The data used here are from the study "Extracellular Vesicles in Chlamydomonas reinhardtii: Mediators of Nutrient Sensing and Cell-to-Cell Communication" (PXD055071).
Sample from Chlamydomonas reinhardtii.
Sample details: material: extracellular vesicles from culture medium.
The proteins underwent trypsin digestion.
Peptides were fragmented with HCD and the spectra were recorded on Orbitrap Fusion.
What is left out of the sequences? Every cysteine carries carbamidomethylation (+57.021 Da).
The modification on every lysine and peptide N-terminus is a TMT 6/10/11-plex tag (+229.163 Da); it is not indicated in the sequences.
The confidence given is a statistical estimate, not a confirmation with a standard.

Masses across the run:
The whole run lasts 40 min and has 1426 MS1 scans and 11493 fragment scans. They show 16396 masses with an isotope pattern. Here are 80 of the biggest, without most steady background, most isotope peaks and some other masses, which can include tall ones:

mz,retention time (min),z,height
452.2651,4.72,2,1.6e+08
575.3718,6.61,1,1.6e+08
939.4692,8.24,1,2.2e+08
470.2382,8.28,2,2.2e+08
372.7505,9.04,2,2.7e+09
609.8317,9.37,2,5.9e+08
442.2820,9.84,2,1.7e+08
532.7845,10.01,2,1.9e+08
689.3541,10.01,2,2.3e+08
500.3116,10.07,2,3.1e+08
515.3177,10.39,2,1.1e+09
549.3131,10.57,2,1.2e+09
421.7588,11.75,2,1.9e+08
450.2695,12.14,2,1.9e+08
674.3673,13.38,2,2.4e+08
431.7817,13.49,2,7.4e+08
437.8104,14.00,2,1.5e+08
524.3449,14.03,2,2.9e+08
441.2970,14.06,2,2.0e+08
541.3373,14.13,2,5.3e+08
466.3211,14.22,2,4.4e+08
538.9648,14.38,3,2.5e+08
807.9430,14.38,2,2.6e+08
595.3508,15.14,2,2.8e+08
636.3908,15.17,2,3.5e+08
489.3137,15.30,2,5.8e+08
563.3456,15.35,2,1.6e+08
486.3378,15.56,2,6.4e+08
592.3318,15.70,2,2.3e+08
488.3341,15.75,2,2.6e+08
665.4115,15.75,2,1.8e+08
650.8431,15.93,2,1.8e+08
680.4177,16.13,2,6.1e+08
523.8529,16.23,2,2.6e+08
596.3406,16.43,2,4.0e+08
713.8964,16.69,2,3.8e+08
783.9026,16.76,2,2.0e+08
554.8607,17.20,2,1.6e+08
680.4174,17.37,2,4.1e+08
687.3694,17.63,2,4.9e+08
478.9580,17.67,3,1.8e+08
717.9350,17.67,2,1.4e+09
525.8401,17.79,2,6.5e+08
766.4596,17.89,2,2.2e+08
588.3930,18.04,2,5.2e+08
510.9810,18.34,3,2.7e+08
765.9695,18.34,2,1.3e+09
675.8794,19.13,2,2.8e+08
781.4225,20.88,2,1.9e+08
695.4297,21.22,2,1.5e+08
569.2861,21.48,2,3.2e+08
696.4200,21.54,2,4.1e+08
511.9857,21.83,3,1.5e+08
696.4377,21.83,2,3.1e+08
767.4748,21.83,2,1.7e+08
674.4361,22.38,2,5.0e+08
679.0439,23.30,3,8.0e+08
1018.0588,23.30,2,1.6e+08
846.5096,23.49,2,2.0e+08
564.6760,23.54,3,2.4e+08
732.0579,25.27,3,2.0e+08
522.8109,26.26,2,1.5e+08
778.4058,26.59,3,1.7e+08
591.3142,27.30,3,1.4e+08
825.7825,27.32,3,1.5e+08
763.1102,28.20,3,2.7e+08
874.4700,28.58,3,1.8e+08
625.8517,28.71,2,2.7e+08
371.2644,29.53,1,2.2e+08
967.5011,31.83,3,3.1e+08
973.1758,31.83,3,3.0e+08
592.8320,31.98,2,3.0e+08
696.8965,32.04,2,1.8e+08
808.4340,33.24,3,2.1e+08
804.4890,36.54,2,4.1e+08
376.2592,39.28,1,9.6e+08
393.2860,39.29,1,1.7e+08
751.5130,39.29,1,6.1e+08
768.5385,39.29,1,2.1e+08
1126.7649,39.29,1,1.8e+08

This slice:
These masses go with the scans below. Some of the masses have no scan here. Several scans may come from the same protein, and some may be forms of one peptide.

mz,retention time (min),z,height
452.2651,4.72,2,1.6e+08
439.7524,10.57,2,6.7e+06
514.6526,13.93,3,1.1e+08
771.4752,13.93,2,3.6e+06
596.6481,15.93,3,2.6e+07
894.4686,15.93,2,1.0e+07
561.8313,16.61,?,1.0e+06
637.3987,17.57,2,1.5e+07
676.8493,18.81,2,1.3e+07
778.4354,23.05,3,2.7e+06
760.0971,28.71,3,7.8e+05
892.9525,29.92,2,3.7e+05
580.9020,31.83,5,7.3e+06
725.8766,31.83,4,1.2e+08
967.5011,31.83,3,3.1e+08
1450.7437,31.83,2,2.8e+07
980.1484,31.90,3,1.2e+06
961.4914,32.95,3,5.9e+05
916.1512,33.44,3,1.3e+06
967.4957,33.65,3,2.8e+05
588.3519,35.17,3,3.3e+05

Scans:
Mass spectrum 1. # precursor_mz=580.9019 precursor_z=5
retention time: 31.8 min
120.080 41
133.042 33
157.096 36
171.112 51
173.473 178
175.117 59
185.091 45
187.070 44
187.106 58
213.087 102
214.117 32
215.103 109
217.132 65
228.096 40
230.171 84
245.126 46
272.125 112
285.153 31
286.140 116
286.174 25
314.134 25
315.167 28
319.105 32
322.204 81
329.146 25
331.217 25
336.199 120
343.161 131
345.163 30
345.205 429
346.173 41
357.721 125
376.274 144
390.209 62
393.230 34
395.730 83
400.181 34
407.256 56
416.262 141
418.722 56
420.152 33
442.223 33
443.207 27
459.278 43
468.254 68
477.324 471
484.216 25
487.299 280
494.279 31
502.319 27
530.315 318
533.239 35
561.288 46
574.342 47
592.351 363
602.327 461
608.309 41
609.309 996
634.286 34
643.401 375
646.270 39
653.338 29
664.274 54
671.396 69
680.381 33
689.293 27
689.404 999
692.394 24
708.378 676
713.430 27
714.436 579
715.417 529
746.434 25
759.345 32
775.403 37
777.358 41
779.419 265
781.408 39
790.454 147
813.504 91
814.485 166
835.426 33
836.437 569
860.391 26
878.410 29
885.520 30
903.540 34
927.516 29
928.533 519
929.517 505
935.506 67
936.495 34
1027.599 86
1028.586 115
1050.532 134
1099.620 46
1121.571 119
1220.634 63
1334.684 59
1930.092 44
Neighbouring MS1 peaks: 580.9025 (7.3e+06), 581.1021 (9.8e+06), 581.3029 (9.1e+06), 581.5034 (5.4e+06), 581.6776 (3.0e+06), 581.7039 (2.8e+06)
Candidate sequences: {"YTDVAGVDAVNPFTSCALTPDTK": "99%"}
Protein: Uncharacterized protein (CHLRE_09g392867v5, A0A2K3DCH9)
Peaks accounted for: y1 = 376.274, y2 = 477.324, y3 = 592.351, y4 = 689.404, y4++ = 345.205, y5 = 790.454, y5++ = 395.730, y6 = 903.540, b1 = 393.230, b2 = 494.279, b3 = 609.309, b4 = 708.378, b5 = 779.419, b6 = 836.437, b7 = 935.506, b8 = 1050.532, b9 = 1121.571, b10 = 1220.634, b11 = 1334.684, y3-H2O = 574.342, y4-H2O = 671.396, y4-H2O++ = 336.199, y6-H2O = 885.520, y10-NH3++ = 653.338, a4 = 680.381, GV internal = 157.096, VA internal = 171.112, PD-CO internal = 185.091, DA internal = 187.070, DV-CO internal = 187.106, PD internal = 213.087, VN internal = 214.117, DV internal = 215.103, GVD internal = 272.125, DVA internal = 286.140, TPD internal = 314.134, SCA internal = 319.105, DVAG internal = 343.161, CAL internal = 345.163, DAVN internal = 400.181, TSCA internal = 420.152, PFTSCA internal = 664.274, imm F = 120.080, imm C(cam) = 133.042, tag ion = 230.171

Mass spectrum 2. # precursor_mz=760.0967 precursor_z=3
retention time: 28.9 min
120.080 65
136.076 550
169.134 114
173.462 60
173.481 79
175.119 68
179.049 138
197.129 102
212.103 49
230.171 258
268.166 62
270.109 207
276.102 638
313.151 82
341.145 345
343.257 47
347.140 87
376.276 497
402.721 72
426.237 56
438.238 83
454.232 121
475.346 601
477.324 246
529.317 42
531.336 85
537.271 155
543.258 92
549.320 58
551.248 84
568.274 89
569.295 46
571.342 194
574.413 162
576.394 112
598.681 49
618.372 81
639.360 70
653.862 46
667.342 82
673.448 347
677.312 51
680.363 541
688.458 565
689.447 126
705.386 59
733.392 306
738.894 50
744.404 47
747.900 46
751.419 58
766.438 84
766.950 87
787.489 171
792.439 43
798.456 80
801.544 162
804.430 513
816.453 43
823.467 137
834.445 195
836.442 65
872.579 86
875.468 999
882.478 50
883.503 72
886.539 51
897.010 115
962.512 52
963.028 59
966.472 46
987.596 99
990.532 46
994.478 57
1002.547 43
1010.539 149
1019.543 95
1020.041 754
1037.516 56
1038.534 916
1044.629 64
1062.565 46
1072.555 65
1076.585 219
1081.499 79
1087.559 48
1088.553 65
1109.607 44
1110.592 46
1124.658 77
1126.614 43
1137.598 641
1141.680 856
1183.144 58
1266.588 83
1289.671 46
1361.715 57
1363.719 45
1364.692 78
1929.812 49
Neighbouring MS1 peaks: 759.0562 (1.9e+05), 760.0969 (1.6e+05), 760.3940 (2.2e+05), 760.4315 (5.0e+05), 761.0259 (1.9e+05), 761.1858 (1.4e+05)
Candidate sequences: {"TLSSADAYVPGDAINVVK": "98%"}
Protein: Uncharacterized protein (CHLRE_09g392867v5, A0A2K3DCH9)
Peaks accounted for: y1 = 376.276, y2 = 475.346, y3 = 574.413, y4 = 688.458, y5 = 801.544, y6 = 872.579, y7 = 987.596, y8 = 1044.629, y9 = 1141.680, y9++ = 571.342, b3 = 531.336, b4 = 618.372, b6 = 804.430, b7 = 875.468, b8 = 1038.534, b9 = 1137.598, y9-NH3 = 1124.658, a8 = 1010.539, a9 = 1109.607, VP-CO internal = 169.134, VP internal = 197.129, PGD internal = 270.109, PGDA internal = 341.145, PGDAI internal = 454.232, PGDAIN internal = 568.274, imm Y = 136.076, tag ion = 230.171

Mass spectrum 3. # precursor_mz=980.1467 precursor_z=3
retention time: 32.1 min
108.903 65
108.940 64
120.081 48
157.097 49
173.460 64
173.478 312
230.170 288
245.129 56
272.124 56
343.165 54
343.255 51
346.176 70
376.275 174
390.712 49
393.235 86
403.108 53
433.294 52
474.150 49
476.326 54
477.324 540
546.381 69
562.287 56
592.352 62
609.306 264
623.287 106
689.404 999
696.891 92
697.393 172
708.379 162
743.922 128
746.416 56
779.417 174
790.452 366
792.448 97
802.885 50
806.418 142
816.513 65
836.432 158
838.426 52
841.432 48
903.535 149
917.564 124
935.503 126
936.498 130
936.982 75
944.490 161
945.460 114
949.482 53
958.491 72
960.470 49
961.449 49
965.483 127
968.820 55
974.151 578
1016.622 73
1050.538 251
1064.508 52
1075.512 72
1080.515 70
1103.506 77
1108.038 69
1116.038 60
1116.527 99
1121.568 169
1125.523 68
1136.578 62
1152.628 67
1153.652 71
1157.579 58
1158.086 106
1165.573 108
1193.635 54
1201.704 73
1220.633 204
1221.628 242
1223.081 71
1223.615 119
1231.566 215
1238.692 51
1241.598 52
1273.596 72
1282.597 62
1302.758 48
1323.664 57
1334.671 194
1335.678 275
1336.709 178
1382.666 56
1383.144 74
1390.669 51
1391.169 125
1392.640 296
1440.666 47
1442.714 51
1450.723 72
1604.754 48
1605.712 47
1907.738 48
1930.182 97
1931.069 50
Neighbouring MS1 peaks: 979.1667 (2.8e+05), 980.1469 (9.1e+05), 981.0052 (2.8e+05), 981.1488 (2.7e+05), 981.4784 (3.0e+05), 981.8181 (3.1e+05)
Candidate sequences: no peptide assigned

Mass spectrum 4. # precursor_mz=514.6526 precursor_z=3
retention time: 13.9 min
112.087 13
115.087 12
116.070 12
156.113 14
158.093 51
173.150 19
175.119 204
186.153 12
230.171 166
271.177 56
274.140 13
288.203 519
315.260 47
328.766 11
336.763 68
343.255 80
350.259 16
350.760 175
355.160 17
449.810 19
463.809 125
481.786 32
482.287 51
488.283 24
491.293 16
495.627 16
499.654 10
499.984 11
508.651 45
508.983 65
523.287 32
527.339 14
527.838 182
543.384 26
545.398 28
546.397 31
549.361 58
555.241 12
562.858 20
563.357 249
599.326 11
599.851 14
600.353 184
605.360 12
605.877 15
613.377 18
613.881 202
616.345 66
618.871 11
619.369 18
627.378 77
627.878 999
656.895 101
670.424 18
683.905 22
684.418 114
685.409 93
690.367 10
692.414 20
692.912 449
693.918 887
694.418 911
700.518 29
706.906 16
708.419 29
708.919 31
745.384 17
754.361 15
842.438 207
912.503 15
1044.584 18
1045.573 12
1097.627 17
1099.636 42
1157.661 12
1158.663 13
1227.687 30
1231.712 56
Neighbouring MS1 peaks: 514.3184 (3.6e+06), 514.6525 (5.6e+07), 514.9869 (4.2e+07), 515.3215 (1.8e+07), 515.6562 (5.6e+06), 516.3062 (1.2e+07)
Candidate sequences: {"IKPEQAELR": "99%"}
Protein: Uncharacterized protein (CHLRE_09g392867v5, A0A2K3DCH9)
Peaks accounted for: y1 = 175.119, y2 = 288.203, y4 = 488.283, y5 = 616.345, y6 = 745.384, y7 = 842.438, y8++ = 600.353, b1 = 343.255, b2 = 700.518, b2++ = 350.760, b4++ = 463.809, b5++ = 527.838, b6++ = 563.357, b7++ = 627.878, b8++ = 684.418, y1-NH3 = 158.093, y2-NH3 = 271.177, b7-H2O++ = 618.871, b7-NH3++ = 619.369, a1 = 315.260, prec-H2O+++ = 508.651, prec-NH3+++ = 508.983, PEQ internal = 355.160, PEQAE internal = 555.241, imm R-NH3 = 112.087, tag ion = 230.171

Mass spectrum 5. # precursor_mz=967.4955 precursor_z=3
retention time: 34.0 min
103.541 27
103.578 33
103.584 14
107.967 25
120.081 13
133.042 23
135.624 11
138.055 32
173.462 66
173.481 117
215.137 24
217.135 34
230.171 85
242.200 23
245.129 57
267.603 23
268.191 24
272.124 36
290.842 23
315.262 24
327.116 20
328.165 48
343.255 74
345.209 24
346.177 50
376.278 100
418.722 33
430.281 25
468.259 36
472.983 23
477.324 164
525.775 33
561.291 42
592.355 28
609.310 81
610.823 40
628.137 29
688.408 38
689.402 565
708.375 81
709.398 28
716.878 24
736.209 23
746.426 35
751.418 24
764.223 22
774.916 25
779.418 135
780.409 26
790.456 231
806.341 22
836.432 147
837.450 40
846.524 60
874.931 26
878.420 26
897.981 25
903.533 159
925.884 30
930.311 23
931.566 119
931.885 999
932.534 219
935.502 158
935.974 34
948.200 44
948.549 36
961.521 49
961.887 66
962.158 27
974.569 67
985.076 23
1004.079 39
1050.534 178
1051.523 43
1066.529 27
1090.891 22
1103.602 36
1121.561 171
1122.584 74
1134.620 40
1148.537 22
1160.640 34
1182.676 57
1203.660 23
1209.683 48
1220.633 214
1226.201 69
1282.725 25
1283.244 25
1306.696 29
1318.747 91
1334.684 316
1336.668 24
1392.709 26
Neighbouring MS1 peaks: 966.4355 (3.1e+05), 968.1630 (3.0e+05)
Same neutral mass as scan 1, at another charge, but 2 min later. Shared peaks include scan 1's b11, y1, y2, y3, y4, y4++, y5 and y6.
Candidate sequences: {"YTDVAGVDAVNPFTSCALTPDTK": "99%"}
Protein: Uncharacterized protein (CHLRE_09g392867v5, A0A2K3DCH9)
Peaks accounted for: y1 = 376.278, y2 = 477.324, y3 = 592.355, y4 = 689.402, y4++ = 345.209, y5 = 790.456, y6 = 903.533, y7 = 974.569, y8 = 1134.620, b3 = 609.310, b4 = 708.375, b5 = 779.418, b6 = 836.432, b7 = 935.502, b8 = 1050.534, b9 = 1121.561, b10 = 1220.633, b11 = 1334.684, y12-H2O++ = 774.916, a5 = 751.418, LT internal = 215.137, PF-CO internal = 217.135, PF internal = 245.129, GVD internal = 272.124, PFT-H2O internal = 328.165, PFT internal = 346.177, imm F = 120.081, imm C(cam) = 133.042, tag ion = 230.171

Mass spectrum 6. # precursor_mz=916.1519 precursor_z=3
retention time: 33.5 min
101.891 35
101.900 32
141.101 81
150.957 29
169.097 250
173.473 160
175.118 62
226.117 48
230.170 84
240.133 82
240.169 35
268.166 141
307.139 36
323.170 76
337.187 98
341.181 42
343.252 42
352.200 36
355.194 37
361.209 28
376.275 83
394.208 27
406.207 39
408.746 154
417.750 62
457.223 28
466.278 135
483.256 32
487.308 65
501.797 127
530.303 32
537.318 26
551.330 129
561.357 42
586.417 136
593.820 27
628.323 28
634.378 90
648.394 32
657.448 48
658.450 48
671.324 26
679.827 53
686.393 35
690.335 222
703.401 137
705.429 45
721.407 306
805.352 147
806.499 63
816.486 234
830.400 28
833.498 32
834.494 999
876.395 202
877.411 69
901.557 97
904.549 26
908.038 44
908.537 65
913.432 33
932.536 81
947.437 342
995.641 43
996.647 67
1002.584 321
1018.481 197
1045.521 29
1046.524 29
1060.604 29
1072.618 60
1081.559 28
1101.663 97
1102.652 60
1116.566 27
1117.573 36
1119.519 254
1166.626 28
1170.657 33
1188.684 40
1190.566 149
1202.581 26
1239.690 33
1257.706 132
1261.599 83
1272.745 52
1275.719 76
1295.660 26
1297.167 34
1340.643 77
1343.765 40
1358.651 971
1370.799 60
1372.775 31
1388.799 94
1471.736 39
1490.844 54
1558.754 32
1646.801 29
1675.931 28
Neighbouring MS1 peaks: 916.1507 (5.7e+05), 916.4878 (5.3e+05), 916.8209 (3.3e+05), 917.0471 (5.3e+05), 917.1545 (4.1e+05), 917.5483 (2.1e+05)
Candidate sequences: {"SVAFSLPAVSSLPAATAAADCNAAVR": "99%"}
Protein: Uncharacterized protein (CHLRE_09g392867v5, A0A2K3DCH9)
Peaks accounted for: y1 = 175.118, y5 = 530.303, y6 = 690.335, y7 = 805.352, y8 = 876.395, y9 = 947.437, y10 = 1018.481, y11 = 1119.519, y12 = 1190.566, y13 = 1261.599, y14 = 1358.651, y14++ = 679.827, y15 = 1471.736, y16 = 1558.754, b3 = 487.308, b4 = 634.378, b5 = 721.407, b6 = 834.494, b8 = 1002.584, b9 = 1101.663, b10 = 1188.684, b11 = 1275.719, b12 = 1388.799, y14-H2O = 1340.643, y14-NH3++ = 671.324, b5-H2O = 703.401, b6-H2O = 816.486, b10-H2O = 1170.657, b11-H2O = 1257.706, b12-H2O = 1370.799, a6 = 806.499, PA-CO internal = 141.101, PA internal = 169.097, PAA internal = 240.133, PAV internal = 268.166, PAAT internal = 341.181, PAATAA internal = 483.256, tag ion = 230.170

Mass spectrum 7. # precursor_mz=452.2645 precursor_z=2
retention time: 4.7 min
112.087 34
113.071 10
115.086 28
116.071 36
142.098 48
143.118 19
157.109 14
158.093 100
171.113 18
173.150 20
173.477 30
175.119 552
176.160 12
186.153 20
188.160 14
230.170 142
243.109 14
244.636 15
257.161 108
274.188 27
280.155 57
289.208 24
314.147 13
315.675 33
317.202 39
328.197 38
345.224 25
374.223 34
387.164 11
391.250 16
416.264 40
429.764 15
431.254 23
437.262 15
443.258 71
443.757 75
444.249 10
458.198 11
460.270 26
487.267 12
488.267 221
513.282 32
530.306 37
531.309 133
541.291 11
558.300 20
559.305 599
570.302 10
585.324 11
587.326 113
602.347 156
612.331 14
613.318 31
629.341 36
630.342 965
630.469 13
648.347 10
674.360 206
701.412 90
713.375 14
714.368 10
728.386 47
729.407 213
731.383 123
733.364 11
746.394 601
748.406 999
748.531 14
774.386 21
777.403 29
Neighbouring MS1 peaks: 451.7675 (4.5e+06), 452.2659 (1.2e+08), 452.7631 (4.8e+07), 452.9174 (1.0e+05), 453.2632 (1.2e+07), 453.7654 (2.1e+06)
Candidate sequences: {"SGNAAVR": "99%"}
Protein: Uncharacterized protein (CHLRE_09g392867v5, A0A2K3DCH9)
Peaks accounted for: y1 = 175.119, y2 = 274.188, y3 = 345.224, y4 = 416.264, y5 = 530.306, y6 = 587.326, b1 = 317.202, b2 = 374.223, b3 = 488.267, b4 = 559.305, b5 = 630.342, b6 = 729.407, y1-H2O = 157.109, y1-NH3 = 158.093, y2-NH3 = 257.161, y3-NH3 = 328.197, y5-NH3 = 513.282, y6-NH3 = 570.302, b4-H2O = 541.291, b5-H2O = 612.331, b5-NH3 = 613.318, a1 = 289.208, a3 = 460.270, a4 = 531.309, a5 = 602.347, a6 = 701.412, prec-H2O++ = 443.258, prec-NH3++ = 443.757, AV-CO internal = 143.118, AV internal = 171.113, GNA internal = 243.109, GNAA internal = 314.147, imm R-NH3 = 112.087, tag ion = 230.170

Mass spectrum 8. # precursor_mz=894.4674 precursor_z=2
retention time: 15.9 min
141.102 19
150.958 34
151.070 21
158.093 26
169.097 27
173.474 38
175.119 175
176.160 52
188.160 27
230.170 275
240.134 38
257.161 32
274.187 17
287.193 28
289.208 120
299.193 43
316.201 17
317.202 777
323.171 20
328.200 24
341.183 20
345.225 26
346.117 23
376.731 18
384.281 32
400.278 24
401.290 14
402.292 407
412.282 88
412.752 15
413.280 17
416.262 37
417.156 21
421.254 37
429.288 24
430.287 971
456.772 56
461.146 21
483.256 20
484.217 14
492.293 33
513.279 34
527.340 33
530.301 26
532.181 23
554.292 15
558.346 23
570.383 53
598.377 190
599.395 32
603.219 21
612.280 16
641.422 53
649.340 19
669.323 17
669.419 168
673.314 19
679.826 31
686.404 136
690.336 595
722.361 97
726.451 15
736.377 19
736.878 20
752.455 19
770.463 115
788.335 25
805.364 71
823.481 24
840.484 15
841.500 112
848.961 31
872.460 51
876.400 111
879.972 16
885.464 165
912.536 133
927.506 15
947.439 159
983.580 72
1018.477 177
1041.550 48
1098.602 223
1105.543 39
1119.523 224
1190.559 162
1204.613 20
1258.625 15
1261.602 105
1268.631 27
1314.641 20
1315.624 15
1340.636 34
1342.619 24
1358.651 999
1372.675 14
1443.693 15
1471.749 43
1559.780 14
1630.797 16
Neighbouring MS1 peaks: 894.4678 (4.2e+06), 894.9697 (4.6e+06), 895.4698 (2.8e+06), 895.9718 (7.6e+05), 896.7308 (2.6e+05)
Compared with scan 6, the neutral mass is about 958.51 Da lighter. Recurring here: that scan's y8, y9, y10, y11, y12, y13, y14 and y14++. Moved by the same mass: that scan's b11 to 317.202 (b1 here), b12 to 430.287 (b2 here).
Candidate sequences: {"SLPAATAAADCNAAVR": "99%"}
Protein: Uncharacterized protein (CHLRE_09g392867v5, A0A2K3DCH9)
Peaks accounted for: y1 = 175.119, y2 = 274.187, y3 = 345.225, y4 = 416.262, y5 = 530.301, y6 = 690.336, y7 = 805.364, y8 = 876.400, y9 = 947.439, y10 = 1018.477, y11 = 1119.523, y12 = 1190.559, y13 = 1261.602, y14 = 1358.651, y14++ = 679.826, y15++ = 736.377, b1 = 317.202, b2 = 430.287, b3 = 527.340, b4 = 598.377, b5 = 669.419, b6 = 770.463, b7 = 841.500, b8 = 912.536, b9 = 983.580, b10 = 1098.602, b11 = 1258.625, b12 = 1372.675, y1-NH3 = 158.093, y2-NH3 = 257.161, y3-NH3 = 328.200, y5-NH3 = 513.279, y6-NH3 = 673.314, y7-NH3 = 788.335, y14-H2O = 1340.636, b6-H2O = 752.455, b7-H2O = 823.481, a1 = 289.208, a2 = 402.292, a4 = 570.383, a5 = 641.422, prec-H2O++ = 885.464, PA-CO internal = 141.102, PA internal = 169.097, PAA internal = 240.134, PAAT internal = 341.183, CNA internal = 346.117, CNAA internal = 417.156, ADCN internal = 461.146, PAATAA internal = 483.256, tag ion = 230.170, y15++ isotope = 736.878

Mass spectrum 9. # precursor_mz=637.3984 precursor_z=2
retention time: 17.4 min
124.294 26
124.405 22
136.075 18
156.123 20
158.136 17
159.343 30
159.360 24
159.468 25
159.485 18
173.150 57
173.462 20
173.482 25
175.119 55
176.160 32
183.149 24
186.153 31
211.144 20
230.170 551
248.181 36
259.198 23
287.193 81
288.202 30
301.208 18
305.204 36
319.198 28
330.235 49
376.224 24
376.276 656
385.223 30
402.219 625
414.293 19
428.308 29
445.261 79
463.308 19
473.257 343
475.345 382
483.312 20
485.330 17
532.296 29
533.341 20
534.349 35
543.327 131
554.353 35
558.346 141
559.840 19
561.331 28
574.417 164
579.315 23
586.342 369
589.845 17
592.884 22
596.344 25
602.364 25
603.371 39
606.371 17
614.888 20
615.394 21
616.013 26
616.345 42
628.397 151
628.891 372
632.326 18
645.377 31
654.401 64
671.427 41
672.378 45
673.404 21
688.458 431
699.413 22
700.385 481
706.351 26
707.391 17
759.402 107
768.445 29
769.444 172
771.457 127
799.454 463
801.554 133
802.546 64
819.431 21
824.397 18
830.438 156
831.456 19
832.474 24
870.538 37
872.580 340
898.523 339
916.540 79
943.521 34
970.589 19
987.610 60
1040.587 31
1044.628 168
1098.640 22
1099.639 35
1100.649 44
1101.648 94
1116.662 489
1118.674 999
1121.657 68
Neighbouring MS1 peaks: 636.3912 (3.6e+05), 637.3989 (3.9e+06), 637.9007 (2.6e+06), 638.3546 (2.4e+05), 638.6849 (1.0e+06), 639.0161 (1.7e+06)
Against scan 2, the neutral mass is about 1004.49 Da lighter. Recurring here: that scan's y1, y2, y3, y4, y6 and y7.
Candidate sequences: {"GDAINVVK": "99%"}
Protein: Uncharacterized protein (CHLRE_09g392867v5, A0A2K3DCH9)
Peaks accounted for: y1 = 376.276, y2 = 475.345, y3 = 574.417, y4 = 688.458, y6 = 872.580, y7 = 987.610, b1 = 287.193, b2 = 402.219, b3 = 473.257, b4 = 586.342, b5 = 700.385, b6 = 799.454, b7 = 898.523, y4-NH3 = 671.427, y7-NH3 = 970.589, a1 = 259.198, a3 = 445.261, a4 = 558.346, a6 = 771.457, prec-H2O++ = 628.397, prec-NH3++ = 628.891, tag ion = 230.170

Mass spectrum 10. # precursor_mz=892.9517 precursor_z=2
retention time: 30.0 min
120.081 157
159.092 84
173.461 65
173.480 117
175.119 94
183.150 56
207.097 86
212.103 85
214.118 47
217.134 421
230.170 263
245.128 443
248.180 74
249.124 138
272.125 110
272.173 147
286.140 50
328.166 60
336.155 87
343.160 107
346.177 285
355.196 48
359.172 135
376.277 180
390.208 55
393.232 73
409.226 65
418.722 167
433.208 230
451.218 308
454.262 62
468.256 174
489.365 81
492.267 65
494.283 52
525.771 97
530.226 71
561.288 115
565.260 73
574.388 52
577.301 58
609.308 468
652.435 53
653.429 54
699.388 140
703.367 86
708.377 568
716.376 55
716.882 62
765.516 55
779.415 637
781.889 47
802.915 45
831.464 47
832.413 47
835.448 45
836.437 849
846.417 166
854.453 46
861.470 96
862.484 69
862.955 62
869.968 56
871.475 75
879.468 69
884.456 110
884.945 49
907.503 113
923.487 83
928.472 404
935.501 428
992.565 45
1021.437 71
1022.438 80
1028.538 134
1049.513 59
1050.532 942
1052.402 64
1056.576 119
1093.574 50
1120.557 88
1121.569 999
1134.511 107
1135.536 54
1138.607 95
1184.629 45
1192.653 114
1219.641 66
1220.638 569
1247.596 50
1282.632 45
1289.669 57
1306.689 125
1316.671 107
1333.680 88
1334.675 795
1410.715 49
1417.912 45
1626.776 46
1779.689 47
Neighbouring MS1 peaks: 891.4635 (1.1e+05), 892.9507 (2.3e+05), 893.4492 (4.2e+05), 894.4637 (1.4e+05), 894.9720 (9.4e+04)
Against scan 5, this peptide measures about 1115.58 Da lighter. Shared peaks include scan 5's b4, b5, b6, b7, b8, b9, b10 and b11.
Candidate sequences: {"YTDVAGVDAVNPFTS": "99%"}
Protein: Uncharacterized protein (CHLRE_09g392867v5, A0A2K3DCH9)
Peaks accounted for: y2 = 207.097, y4 = 451.218, y5 = 565.260, b1 = 393.232, b2 = 494.283, b3 = 609.308, b4 = 708.377, b5 = 779.415, b6 = 836.437, b7 = 935.501, b8 = 1050.532, b9 = 1121.569, b10 = 1220.638, b11 = 1334.675, y3-H2O = 336.155, y4-H2O = 433.208, b11-H2O = 1316.671, a7 = 907.503, a9 = 1093.574, a11 = 1306.689, NP internal = 212.103, VN internal = 214.118, PF-CO internal = 217.134, PF internal = 245.128, FT internal = 249.124, GVD internal = 272.125, DVA internal = 286.140, PFT-H2O internal = 328.166, DVAG internal = 343.160, PFT internal = 346.177, NPF internal = 359.172, imm F = 120.081, tag ion = 230.170

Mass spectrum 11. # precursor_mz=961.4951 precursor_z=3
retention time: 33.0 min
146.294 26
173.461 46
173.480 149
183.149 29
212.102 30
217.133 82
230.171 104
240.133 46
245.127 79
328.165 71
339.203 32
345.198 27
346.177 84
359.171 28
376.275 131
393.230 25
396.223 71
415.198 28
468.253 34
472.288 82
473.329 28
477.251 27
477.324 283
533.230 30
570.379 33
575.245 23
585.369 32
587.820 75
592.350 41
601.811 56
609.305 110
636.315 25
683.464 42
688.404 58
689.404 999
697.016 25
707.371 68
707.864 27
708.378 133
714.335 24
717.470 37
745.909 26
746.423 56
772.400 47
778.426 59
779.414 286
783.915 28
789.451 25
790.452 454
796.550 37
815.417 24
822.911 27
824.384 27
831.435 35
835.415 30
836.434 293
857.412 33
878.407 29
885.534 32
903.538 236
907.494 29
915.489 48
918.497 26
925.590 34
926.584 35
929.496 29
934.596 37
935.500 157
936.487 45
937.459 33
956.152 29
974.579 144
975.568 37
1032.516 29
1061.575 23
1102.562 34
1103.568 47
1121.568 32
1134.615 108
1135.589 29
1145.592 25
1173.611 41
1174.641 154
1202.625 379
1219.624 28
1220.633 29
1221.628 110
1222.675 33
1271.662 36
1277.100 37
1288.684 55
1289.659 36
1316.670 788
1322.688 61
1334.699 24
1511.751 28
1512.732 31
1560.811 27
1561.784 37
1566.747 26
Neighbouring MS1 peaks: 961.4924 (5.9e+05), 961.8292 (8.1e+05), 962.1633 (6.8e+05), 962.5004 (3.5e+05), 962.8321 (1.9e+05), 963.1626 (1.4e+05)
Candidate sequences: no peptide assigned

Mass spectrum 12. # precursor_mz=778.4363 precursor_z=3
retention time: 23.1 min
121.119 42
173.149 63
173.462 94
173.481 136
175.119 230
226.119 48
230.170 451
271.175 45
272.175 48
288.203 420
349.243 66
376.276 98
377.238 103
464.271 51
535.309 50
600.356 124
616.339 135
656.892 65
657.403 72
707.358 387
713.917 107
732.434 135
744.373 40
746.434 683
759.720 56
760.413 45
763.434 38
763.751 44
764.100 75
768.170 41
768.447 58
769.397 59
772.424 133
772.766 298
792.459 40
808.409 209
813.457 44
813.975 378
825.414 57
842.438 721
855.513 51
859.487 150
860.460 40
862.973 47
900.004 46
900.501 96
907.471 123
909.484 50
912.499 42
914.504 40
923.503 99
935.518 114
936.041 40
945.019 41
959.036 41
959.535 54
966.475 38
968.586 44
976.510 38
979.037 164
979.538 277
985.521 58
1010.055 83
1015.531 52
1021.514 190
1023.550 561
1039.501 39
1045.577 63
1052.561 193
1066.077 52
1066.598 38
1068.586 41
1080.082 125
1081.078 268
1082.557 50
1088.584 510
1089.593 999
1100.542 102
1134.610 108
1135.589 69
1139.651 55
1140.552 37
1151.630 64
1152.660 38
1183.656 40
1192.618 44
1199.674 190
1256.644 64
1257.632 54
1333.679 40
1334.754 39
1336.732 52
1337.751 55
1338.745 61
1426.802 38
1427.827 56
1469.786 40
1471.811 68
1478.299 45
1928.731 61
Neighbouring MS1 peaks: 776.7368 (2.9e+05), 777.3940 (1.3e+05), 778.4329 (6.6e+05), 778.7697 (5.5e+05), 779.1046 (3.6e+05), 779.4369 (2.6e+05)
Relative to scan 4, this peptide measures about 791.35 Da heavier. The peaks in common include scan 4's y1, y2, y5, y7 and y8++. Shifted by that mass, divided by the ion's charge: that scan's b1 to 1134.610 (b9 here), b2++ to 746.434 (b10++ here), b4++ to 859.487 (b12++ here), b5++ to 923.503 (b13++ here), b6++ to 959.036 (b14++ here).
Candidate sequences: {"FSAGDTVNIKPEQAELR": "99%"}
Protein: Uncharacterized protein (CHLRE_09g392867v5, A0A2K3DCH9)
Peaks accounted for: y1 = 175.119, y2 = 288.203, y5 = 616.339, y7 = 842.438, y8 = 1199.674, y8++ = 600.356, y9++ = 656.892, y10 = 1426.802, y10++ = 713.917, y11++ = 763.434, y12++ = 813.975, y14++ = 900.004, y15++ = 935.518, y16++ = 979.037, b1 = 377.238, b2 = 464.271, b3 = 535.309, b5 = 707.358, b6 = 808.409, b7 = 907.471, b8 = 1021.514, b9 = 1134.610, b10++ = 746.434, b12++ = 859.487, b13++ = 923.503, b14++ = 959.036, b15++ = 1023.550, b16++ = 1080.082, y2-NH3 = 271.175, y7-NH3 = 825.414, y13-NH3++ = 862.973, b13-H2O++ = 914.504, a1 = 349.243, prec-H2O+++ = 772.424, prec-NH3+++ = 772.766, tag ion = 230.170, y14++ isotope = 900.501, b14++ isotope = 959.535, y16++ isotope = 979.538

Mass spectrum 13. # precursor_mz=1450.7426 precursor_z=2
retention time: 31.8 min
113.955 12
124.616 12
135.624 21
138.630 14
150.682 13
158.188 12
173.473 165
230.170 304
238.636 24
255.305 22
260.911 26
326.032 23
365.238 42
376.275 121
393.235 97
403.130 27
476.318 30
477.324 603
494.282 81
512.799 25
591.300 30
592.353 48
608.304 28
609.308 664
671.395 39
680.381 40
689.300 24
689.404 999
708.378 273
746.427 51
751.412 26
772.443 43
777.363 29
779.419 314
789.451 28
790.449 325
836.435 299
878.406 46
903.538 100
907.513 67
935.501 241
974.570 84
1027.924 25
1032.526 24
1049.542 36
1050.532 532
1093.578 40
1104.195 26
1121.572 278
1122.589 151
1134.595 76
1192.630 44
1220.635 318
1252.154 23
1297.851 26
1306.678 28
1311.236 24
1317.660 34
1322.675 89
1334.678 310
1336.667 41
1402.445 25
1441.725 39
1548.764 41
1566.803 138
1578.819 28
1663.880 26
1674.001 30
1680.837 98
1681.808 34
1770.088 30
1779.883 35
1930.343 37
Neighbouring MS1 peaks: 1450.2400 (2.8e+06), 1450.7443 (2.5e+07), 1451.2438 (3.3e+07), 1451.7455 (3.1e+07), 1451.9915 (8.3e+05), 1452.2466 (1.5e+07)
Same neutral mass as scan 1, at another charge and at about the same time. Shared peaks include scan 1's b10, b11, y1, y2, y3, y4, y5 and y6.
Candidate sequences: {"YTDVAGVDAVNPFTSCALTPDTK": "99%"}
Protein: Uncharacterized protein (CHLRE_09g392867v5, A0A2K3DCH9)
Peaks accounted for: y1 = 376.275, y2 = 477.324, y3 = 592.353, y4 = 689.404, y5 = 790.449, y6 = 903.538, y7 = 974.570, y8 = 1134.595, y10 = 1322.675, y12 = 1566.803, y13 = 1680.837, b1 = 393.235, b2 = 494.282, b3 = 609.308, b4 = 708.378, b5 = 779.419, b6 = 836.435, b7 = 935.501, b8 = 1050.532, b9 = 1121.572, b10 = 1220.635, b11 = 1334.678, b13 = 1578.819, y4-H2O = 671.395, y5-H2O = 772.443, b3-H2O = 591.300, b8-H2O = 1032.526, b11-NH3 = 1317.660, a1 = 365.238, a4 = 680.381, a7 = 907.513, a9 = 1093.578, a11 = 1306.678, prec-H2O++ = 1441.725, tag ion = 230.170

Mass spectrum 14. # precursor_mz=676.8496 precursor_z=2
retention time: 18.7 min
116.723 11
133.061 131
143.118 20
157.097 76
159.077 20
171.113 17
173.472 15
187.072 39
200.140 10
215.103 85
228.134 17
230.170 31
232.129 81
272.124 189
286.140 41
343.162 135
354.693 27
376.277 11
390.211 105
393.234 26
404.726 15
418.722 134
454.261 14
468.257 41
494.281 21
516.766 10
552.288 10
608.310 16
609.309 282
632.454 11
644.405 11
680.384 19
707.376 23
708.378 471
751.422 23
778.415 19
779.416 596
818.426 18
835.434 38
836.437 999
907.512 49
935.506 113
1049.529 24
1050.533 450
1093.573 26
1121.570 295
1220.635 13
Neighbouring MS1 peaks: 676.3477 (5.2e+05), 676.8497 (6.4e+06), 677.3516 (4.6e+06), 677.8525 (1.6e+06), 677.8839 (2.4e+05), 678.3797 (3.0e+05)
Relative to scan 10, the neutral mass is about 432.20 Da lighter. Recurring here: that scan's b3, b4, b5, b6, b7, b8, b9 and b10. Shifted by that mass: that scan's y5 to 133.061 (y1 here).
Candidate sequences: {"YTDVAGVDAVN": "99%"}
Protein: Uncharacterized protein (CHLRE_09g392867v5, A0A2K3DCH9)
Peaks accounted for: y1 = 133.061, y2 = 232.129, b1 = 393.234, b2 = 494.281, b3 = 609.309, b4 = 708.378, b5 = 779.416, b6 = 836.437, b7 = 935.506, b8 = 1050.533, b9 = 1121.570, b10 = 1220.635, y2-NH3 = 215.103, y3-NH3 = 286.140, b6-H2O = 818.426, a4 = 680.384, a5 = 751.422, a7 = 907.512, a9 = 1093.573, VA-CO internal = 143.118, GV internal = 157.097, DA-CO internal = 159.077, VA internal = 171.113, DA internal = 187.072, VAG internal = 228.134, GVD internal = 272.124, DVAG internal = 343.162, tag ion = 230.170

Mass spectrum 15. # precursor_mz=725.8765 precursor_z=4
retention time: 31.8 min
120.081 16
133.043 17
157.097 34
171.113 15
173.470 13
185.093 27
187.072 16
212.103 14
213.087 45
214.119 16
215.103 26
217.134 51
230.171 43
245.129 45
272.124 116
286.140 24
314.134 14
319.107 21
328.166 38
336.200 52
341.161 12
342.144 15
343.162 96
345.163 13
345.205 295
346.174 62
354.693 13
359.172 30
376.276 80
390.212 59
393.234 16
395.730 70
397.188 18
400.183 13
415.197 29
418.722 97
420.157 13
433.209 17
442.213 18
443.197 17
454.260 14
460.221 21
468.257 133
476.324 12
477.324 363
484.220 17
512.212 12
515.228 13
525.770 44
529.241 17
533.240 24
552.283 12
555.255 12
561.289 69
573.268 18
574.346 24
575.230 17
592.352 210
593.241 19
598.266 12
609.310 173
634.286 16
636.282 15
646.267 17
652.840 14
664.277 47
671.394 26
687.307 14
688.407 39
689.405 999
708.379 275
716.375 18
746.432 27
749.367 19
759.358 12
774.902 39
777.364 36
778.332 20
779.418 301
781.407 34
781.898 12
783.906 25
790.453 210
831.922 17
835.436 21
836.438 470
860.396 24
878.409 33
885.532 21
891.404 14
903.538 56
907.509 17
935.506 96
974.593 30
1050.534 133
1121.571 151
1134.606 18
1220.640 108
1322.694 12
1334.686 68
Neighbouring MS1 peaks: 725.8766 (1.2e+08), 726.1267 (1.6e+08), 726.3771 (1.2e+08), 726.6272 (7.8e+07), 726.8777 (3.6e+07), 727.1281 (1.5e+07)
The same neutral mass as scan 1, at another charge and at about the same time. Shared peaks include scan 1's y1, y2, y3, y4, y4++, y5, y5++ and y6.
Candidate sequences: {"YTDVAGVDAVNPFTSCALTPDTK": "99%"}
Protein: Uncharacterized protein (CHLRE_09g392867v5, A0A2K3DCH9)
Peaks accounted for: y1 = 376.276, y2 = 477.324, y3 = 592.352, y4 = 689.405, y4++ = 345.205, y5 = 790.453, y5++ = 395.730, y6 = 903.538, y8 = 1134.606, y10 = 1322.694, y12++ = 783.906, b1 = 393.234, b3 = 609.310, b4 = 708.379, b5 = 779.418, b6 = 836.438, b7 = 935.506, b8 = 1050.534, b9 = 1121.571, b10 = 1220.640, b11 = 1334.686, y3-H2O = 574.346, y4-H2O = 671.394, y4-H2O++ = 336.200, y6-H2O = 885.532, y10-H2O++ = 652.840, y12-H2O++ = 774.902, y13-H2O++ = 831.922, a7 = 907.509, GV internal = 157.097, VA internal = 171.113, PD-CO internal = 185.093, DA internal = 187.072, NP internal = 212.103, PD internal = 213.087, VN internal = 214.119, DV internal = 215.103, PF-CO internal = 217.134, PF internal = 245.129, GVD internal = 272.124, DVA internal = 286.140, TPD internal = 314.134, SCA internal = 319.107, DVAG internal = 343.162, CAL internal = 345.163, NPF internal = 359.172, DAVN internal = 400.183, TSCA internal = 420.157, PFTS internal = 433.209, NPFT internal = 460.221, PFTSC internal = 593.241, PFTSCA internal = 664.277, imm F = 120.081, imm C(cam) = 133.043, tag ion = 230.171

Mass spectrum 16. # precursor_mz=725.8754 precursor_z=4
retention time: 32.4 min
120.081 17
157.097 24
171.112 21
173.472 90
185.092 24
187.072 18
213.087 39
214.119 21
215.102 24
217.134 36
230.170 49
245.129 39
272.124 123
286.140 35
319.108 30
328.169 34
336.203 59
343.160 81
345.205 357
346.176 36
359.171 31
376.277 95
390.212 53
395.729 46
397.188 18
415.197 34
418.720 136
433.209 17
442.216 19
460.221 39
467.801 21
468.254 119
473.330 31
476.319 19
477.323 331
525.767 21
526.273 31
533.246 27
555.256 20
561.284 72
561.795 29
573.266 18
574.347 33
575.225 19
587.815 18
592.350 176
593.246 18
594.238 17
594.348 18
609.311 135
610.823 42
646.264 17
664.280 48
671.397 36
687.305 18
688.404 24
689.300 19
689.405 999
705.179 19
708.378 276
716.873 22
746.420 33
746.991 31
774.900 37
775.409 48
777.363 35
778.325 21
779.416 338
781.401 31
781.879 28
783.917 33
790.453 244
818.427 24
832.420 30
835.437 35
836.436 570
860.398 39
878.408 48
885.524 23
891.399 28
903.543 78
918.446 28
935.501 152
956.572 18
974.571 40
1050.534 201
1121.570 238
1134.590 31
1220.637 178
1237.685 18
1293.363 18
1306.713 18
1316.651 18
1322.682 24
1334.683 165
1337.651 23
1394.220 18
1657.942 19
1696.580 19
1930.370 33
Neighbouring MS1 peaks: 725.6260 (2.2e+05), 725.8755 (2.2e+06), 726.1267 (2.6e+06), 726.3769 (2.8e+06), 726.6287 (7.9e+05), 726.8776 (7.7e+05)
The same neutral mass as scan 1, at another charge. The peaks in common include scan 1's y1, y2, y3, y4, y4++, y5, y5++ and y6.
Candidate sequences: {"YTDVAGVDAVNPFTSCALTPDTK": "99%"}
Protein: Uncharacterized protein (CHLRE_09g392867v5, A0A2K3DCH9)
Peaks accounted for: y1 = 376.277, y2 = 477.323, y3 = 592.350, y4 = 689.405, y4++ = 345.205, y5 = 790.453, y5++ = 395.729, y6 = 903.543, y7 = 974.571, y10 = 1322.682, b3 = 609.311, b4 = 708.378, b5 = 779.416, b6 = 836.436, b7 = 935.501, b8 = 1050.534, b9 = 1121.570, b10 = 1220.637, b11 = 1334.683, y3-H2O = 574.347, y4-H2O = 671.397, y4-H2O++ = 336.203, y6-H2O = 885.524, y7-H2O = 956.572, y12-H2O++ = 774.900, y13-NH3++ = 832.420, b6-H2O = 818.427, GV internal = 157.097, VA internal = 171.112, PD-CO internal = 185.092, DA internal = 187.072, PD internal = 213.087, VN internal = 214.119, DV internal = 215.102, PF-CO internal = 217.134, PF internal = 245.129, GVD internal = 272.124, DVA internal = 286.140, SCA internal = 319.108, PFT-H2O internal = 328.169, DVAG internal = 343.160, PFT internal = 346.176, NPF internal = 359.171, PFTS internal = 433.209, NPFT internal = 460.221, PFTSCA internal = 664.280, imm F = 120.081, tag ion = 230.170

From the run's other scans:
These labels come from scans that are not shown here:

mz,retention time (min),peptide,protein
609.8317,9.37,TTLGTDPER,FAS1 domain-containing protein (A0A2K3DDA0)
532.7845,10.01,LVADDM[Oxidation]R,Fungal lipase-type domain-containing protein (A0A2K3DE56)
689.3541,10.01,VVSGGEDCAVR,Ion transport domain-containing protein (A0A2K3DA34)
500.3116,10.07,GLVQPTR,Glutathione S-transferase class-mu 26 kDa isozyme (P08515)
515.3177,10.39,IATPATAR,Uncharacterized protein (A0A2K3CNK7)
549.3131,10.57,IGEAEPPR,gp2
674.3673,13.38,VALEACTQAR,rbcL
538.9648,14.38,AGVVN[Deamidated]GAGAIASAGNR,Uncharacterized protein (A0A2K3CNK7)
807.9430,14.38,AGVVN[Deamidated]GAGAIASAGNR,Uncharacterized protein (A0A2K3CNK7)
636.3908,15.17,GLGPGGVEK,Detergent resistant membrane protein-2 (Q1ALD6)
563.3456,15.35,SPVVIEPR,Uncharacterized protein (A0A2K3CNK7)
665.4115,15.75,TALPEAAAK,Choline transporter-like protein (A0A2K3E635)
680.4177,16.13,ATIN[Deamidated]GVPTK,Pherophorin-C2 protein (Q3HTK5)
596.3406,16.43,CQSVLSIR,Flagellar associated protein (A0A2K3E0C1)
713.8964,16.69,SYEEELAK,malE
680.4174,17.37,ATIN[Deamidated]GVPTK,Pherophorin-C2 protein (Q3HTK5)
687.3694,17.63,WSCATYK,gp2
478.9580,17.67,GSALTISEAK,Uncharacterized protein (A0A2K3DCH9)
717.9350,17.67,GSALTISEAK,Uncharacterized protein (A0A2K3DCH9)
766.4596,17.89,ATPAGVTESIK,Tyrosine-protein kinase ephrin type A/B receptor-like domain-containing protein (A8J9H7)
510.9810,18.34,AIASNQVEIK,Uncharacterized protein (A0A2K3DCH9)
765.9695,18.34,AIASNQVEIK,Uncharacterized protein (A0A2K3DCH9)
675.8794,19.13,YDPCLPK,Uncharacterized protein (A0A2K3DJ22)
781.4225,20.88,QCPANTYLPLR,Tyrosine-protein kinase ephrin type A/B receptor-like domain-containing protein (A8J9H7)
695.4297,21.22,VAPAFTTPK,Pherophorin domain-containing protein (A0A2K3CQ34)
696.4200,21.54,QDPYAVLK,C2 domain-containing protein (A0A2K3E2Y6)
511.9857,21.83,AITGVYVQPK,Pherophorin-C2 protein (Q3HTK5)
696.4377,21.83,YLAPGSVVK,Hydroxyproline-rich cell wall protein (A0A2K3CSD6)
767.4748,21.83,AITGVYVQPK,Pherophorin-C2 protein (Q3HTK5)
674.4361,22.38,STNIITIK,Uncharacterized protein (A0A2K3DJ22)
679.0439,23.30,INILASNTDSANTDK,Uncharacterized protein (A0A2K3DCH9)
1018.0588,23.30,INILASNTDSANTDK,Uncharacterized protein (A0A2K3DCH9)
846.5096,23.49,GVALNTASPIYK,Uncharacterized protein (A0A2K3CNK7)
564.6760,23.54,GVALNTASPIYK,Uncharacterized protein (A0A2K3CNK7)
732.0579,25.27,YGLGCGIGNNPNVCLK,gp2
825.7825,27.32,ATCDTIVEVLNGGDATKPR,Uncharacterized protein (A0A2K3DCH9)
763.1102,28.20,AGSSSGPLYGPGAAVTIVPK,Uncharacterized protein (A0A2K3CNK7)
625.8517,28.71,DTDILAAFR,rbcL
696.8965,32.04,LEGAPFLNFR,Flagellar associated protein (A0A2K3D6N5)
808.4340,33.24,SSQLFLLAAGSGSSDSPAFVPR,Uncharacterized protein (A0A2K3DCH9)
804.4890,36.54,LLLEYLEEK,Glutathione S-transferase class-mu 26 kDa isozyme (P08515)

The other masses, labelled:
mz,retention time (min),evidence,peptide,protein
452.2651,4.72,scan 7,SGNAAVR,Uncharacterized protein (A0A2K3DCH9)
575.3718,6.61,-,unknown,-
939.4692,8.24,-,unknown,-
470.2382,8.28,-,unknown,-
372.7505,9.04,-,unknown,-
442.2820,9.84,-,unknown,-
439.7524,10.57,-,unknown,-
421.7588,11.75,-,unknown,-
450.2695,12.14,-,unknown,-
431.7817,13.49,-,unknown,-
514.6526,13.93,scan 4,IKPEQAELR,Uncharacterized protein (A0A2K3DCH9)
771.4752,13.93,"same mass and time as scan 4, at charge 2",IKPEQAELR,Uncharacterized protein (A0A2K3DCH9)
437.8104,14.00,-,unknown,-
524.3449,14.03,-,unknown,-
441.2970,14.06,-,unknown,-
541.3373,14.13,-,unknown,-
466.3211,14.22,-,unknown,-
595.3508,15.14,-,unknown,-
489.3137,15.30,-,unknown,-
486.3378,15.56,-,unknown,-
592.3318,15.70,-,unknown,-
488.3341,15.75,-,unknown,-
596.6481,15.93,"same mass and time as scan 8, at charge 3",SLPAATAAADCNAAVR,Uncharacterized protein (A0A2K3DCH9)
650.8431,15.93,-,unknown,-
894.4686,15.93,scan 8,SLPAATAAADCNAAVR,Uncharacterized protein (A0A2K3DCH9)
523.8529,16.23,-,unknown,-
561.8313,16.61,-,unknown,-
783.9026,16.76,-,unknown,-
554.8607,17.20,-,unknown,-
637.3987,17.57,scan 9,GDAINVVK,Uncharacterized protein (A0A2K3DCH9)
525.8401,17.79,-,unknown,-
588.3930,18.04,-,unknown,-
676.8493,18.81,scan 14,YTDVAGVDAVN,Uncharacterized protein (A0A2K3DCH9)
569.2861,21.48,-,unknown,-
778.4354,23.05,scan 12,FSAGDTVNIKPEQAELR,Uncharacterized protein (A0A2K3DCH9)
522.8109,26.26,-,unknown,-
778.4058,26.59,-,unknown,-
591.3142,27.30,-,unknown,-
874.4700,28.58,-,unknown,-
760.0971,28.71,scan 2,TLSSADAYVPGDAINVVK,Uncharacterized protein (A0A2K3DCH9)
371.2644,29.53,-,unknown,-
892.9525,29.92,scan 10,YTDVAGVDAVNPFTS,Uncharacterized protein (A0A2K3DCH9)
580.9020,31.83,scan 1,YTDVAGVDAVNPFTSCALTPDTK,Uncharacterized protein (A0A2K3DCH9)
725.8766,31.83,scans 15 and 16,YTDVAGVDAVNPFTSCALTPDTK,Uncharacterized protein (A0A2K3DCH9)
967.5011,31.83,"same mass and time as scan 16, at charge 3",YTDVAGVDAVNPFTSCALTPDTK,Uncharacterized protein (A0A2K3DCH9)
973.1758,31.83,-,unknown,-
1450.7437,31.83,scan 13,YTDVAGVDAVNPFTSCALTPDTK,Uncharacterized protein (A0A2K3DCH9)
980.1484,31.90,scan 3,unknown,-
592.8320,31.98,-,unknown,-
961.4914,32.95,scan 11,unknown,-
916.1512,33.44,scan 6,SVAFSLPAVSSLPAATAAADCNAAVR,Uncharacterized protein (A0A2K3DCH9)
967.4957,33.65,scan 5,YTDVAGVDAVNPFTSCALTPDTK,Uncharacterized protein (A0A2K3DCH9)
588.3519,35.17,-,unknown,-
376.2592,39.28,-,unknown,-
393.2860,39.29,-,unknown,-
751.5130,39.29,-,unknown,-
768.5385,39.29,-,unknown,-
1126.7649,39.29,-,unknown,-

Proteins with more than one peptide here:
- Scans 1, 2, 4, 5, 6, 7, 8, 9, 10, 12, 13, 14, 15 and 16: 10 peptides of Uncharacterized protein (CHLRE_09g392867v5, A0A2K3DCH9). These scans cover residues 3502-3519, 3559-3607, 3628-3634 and 3727-3743 of its 4389 residues.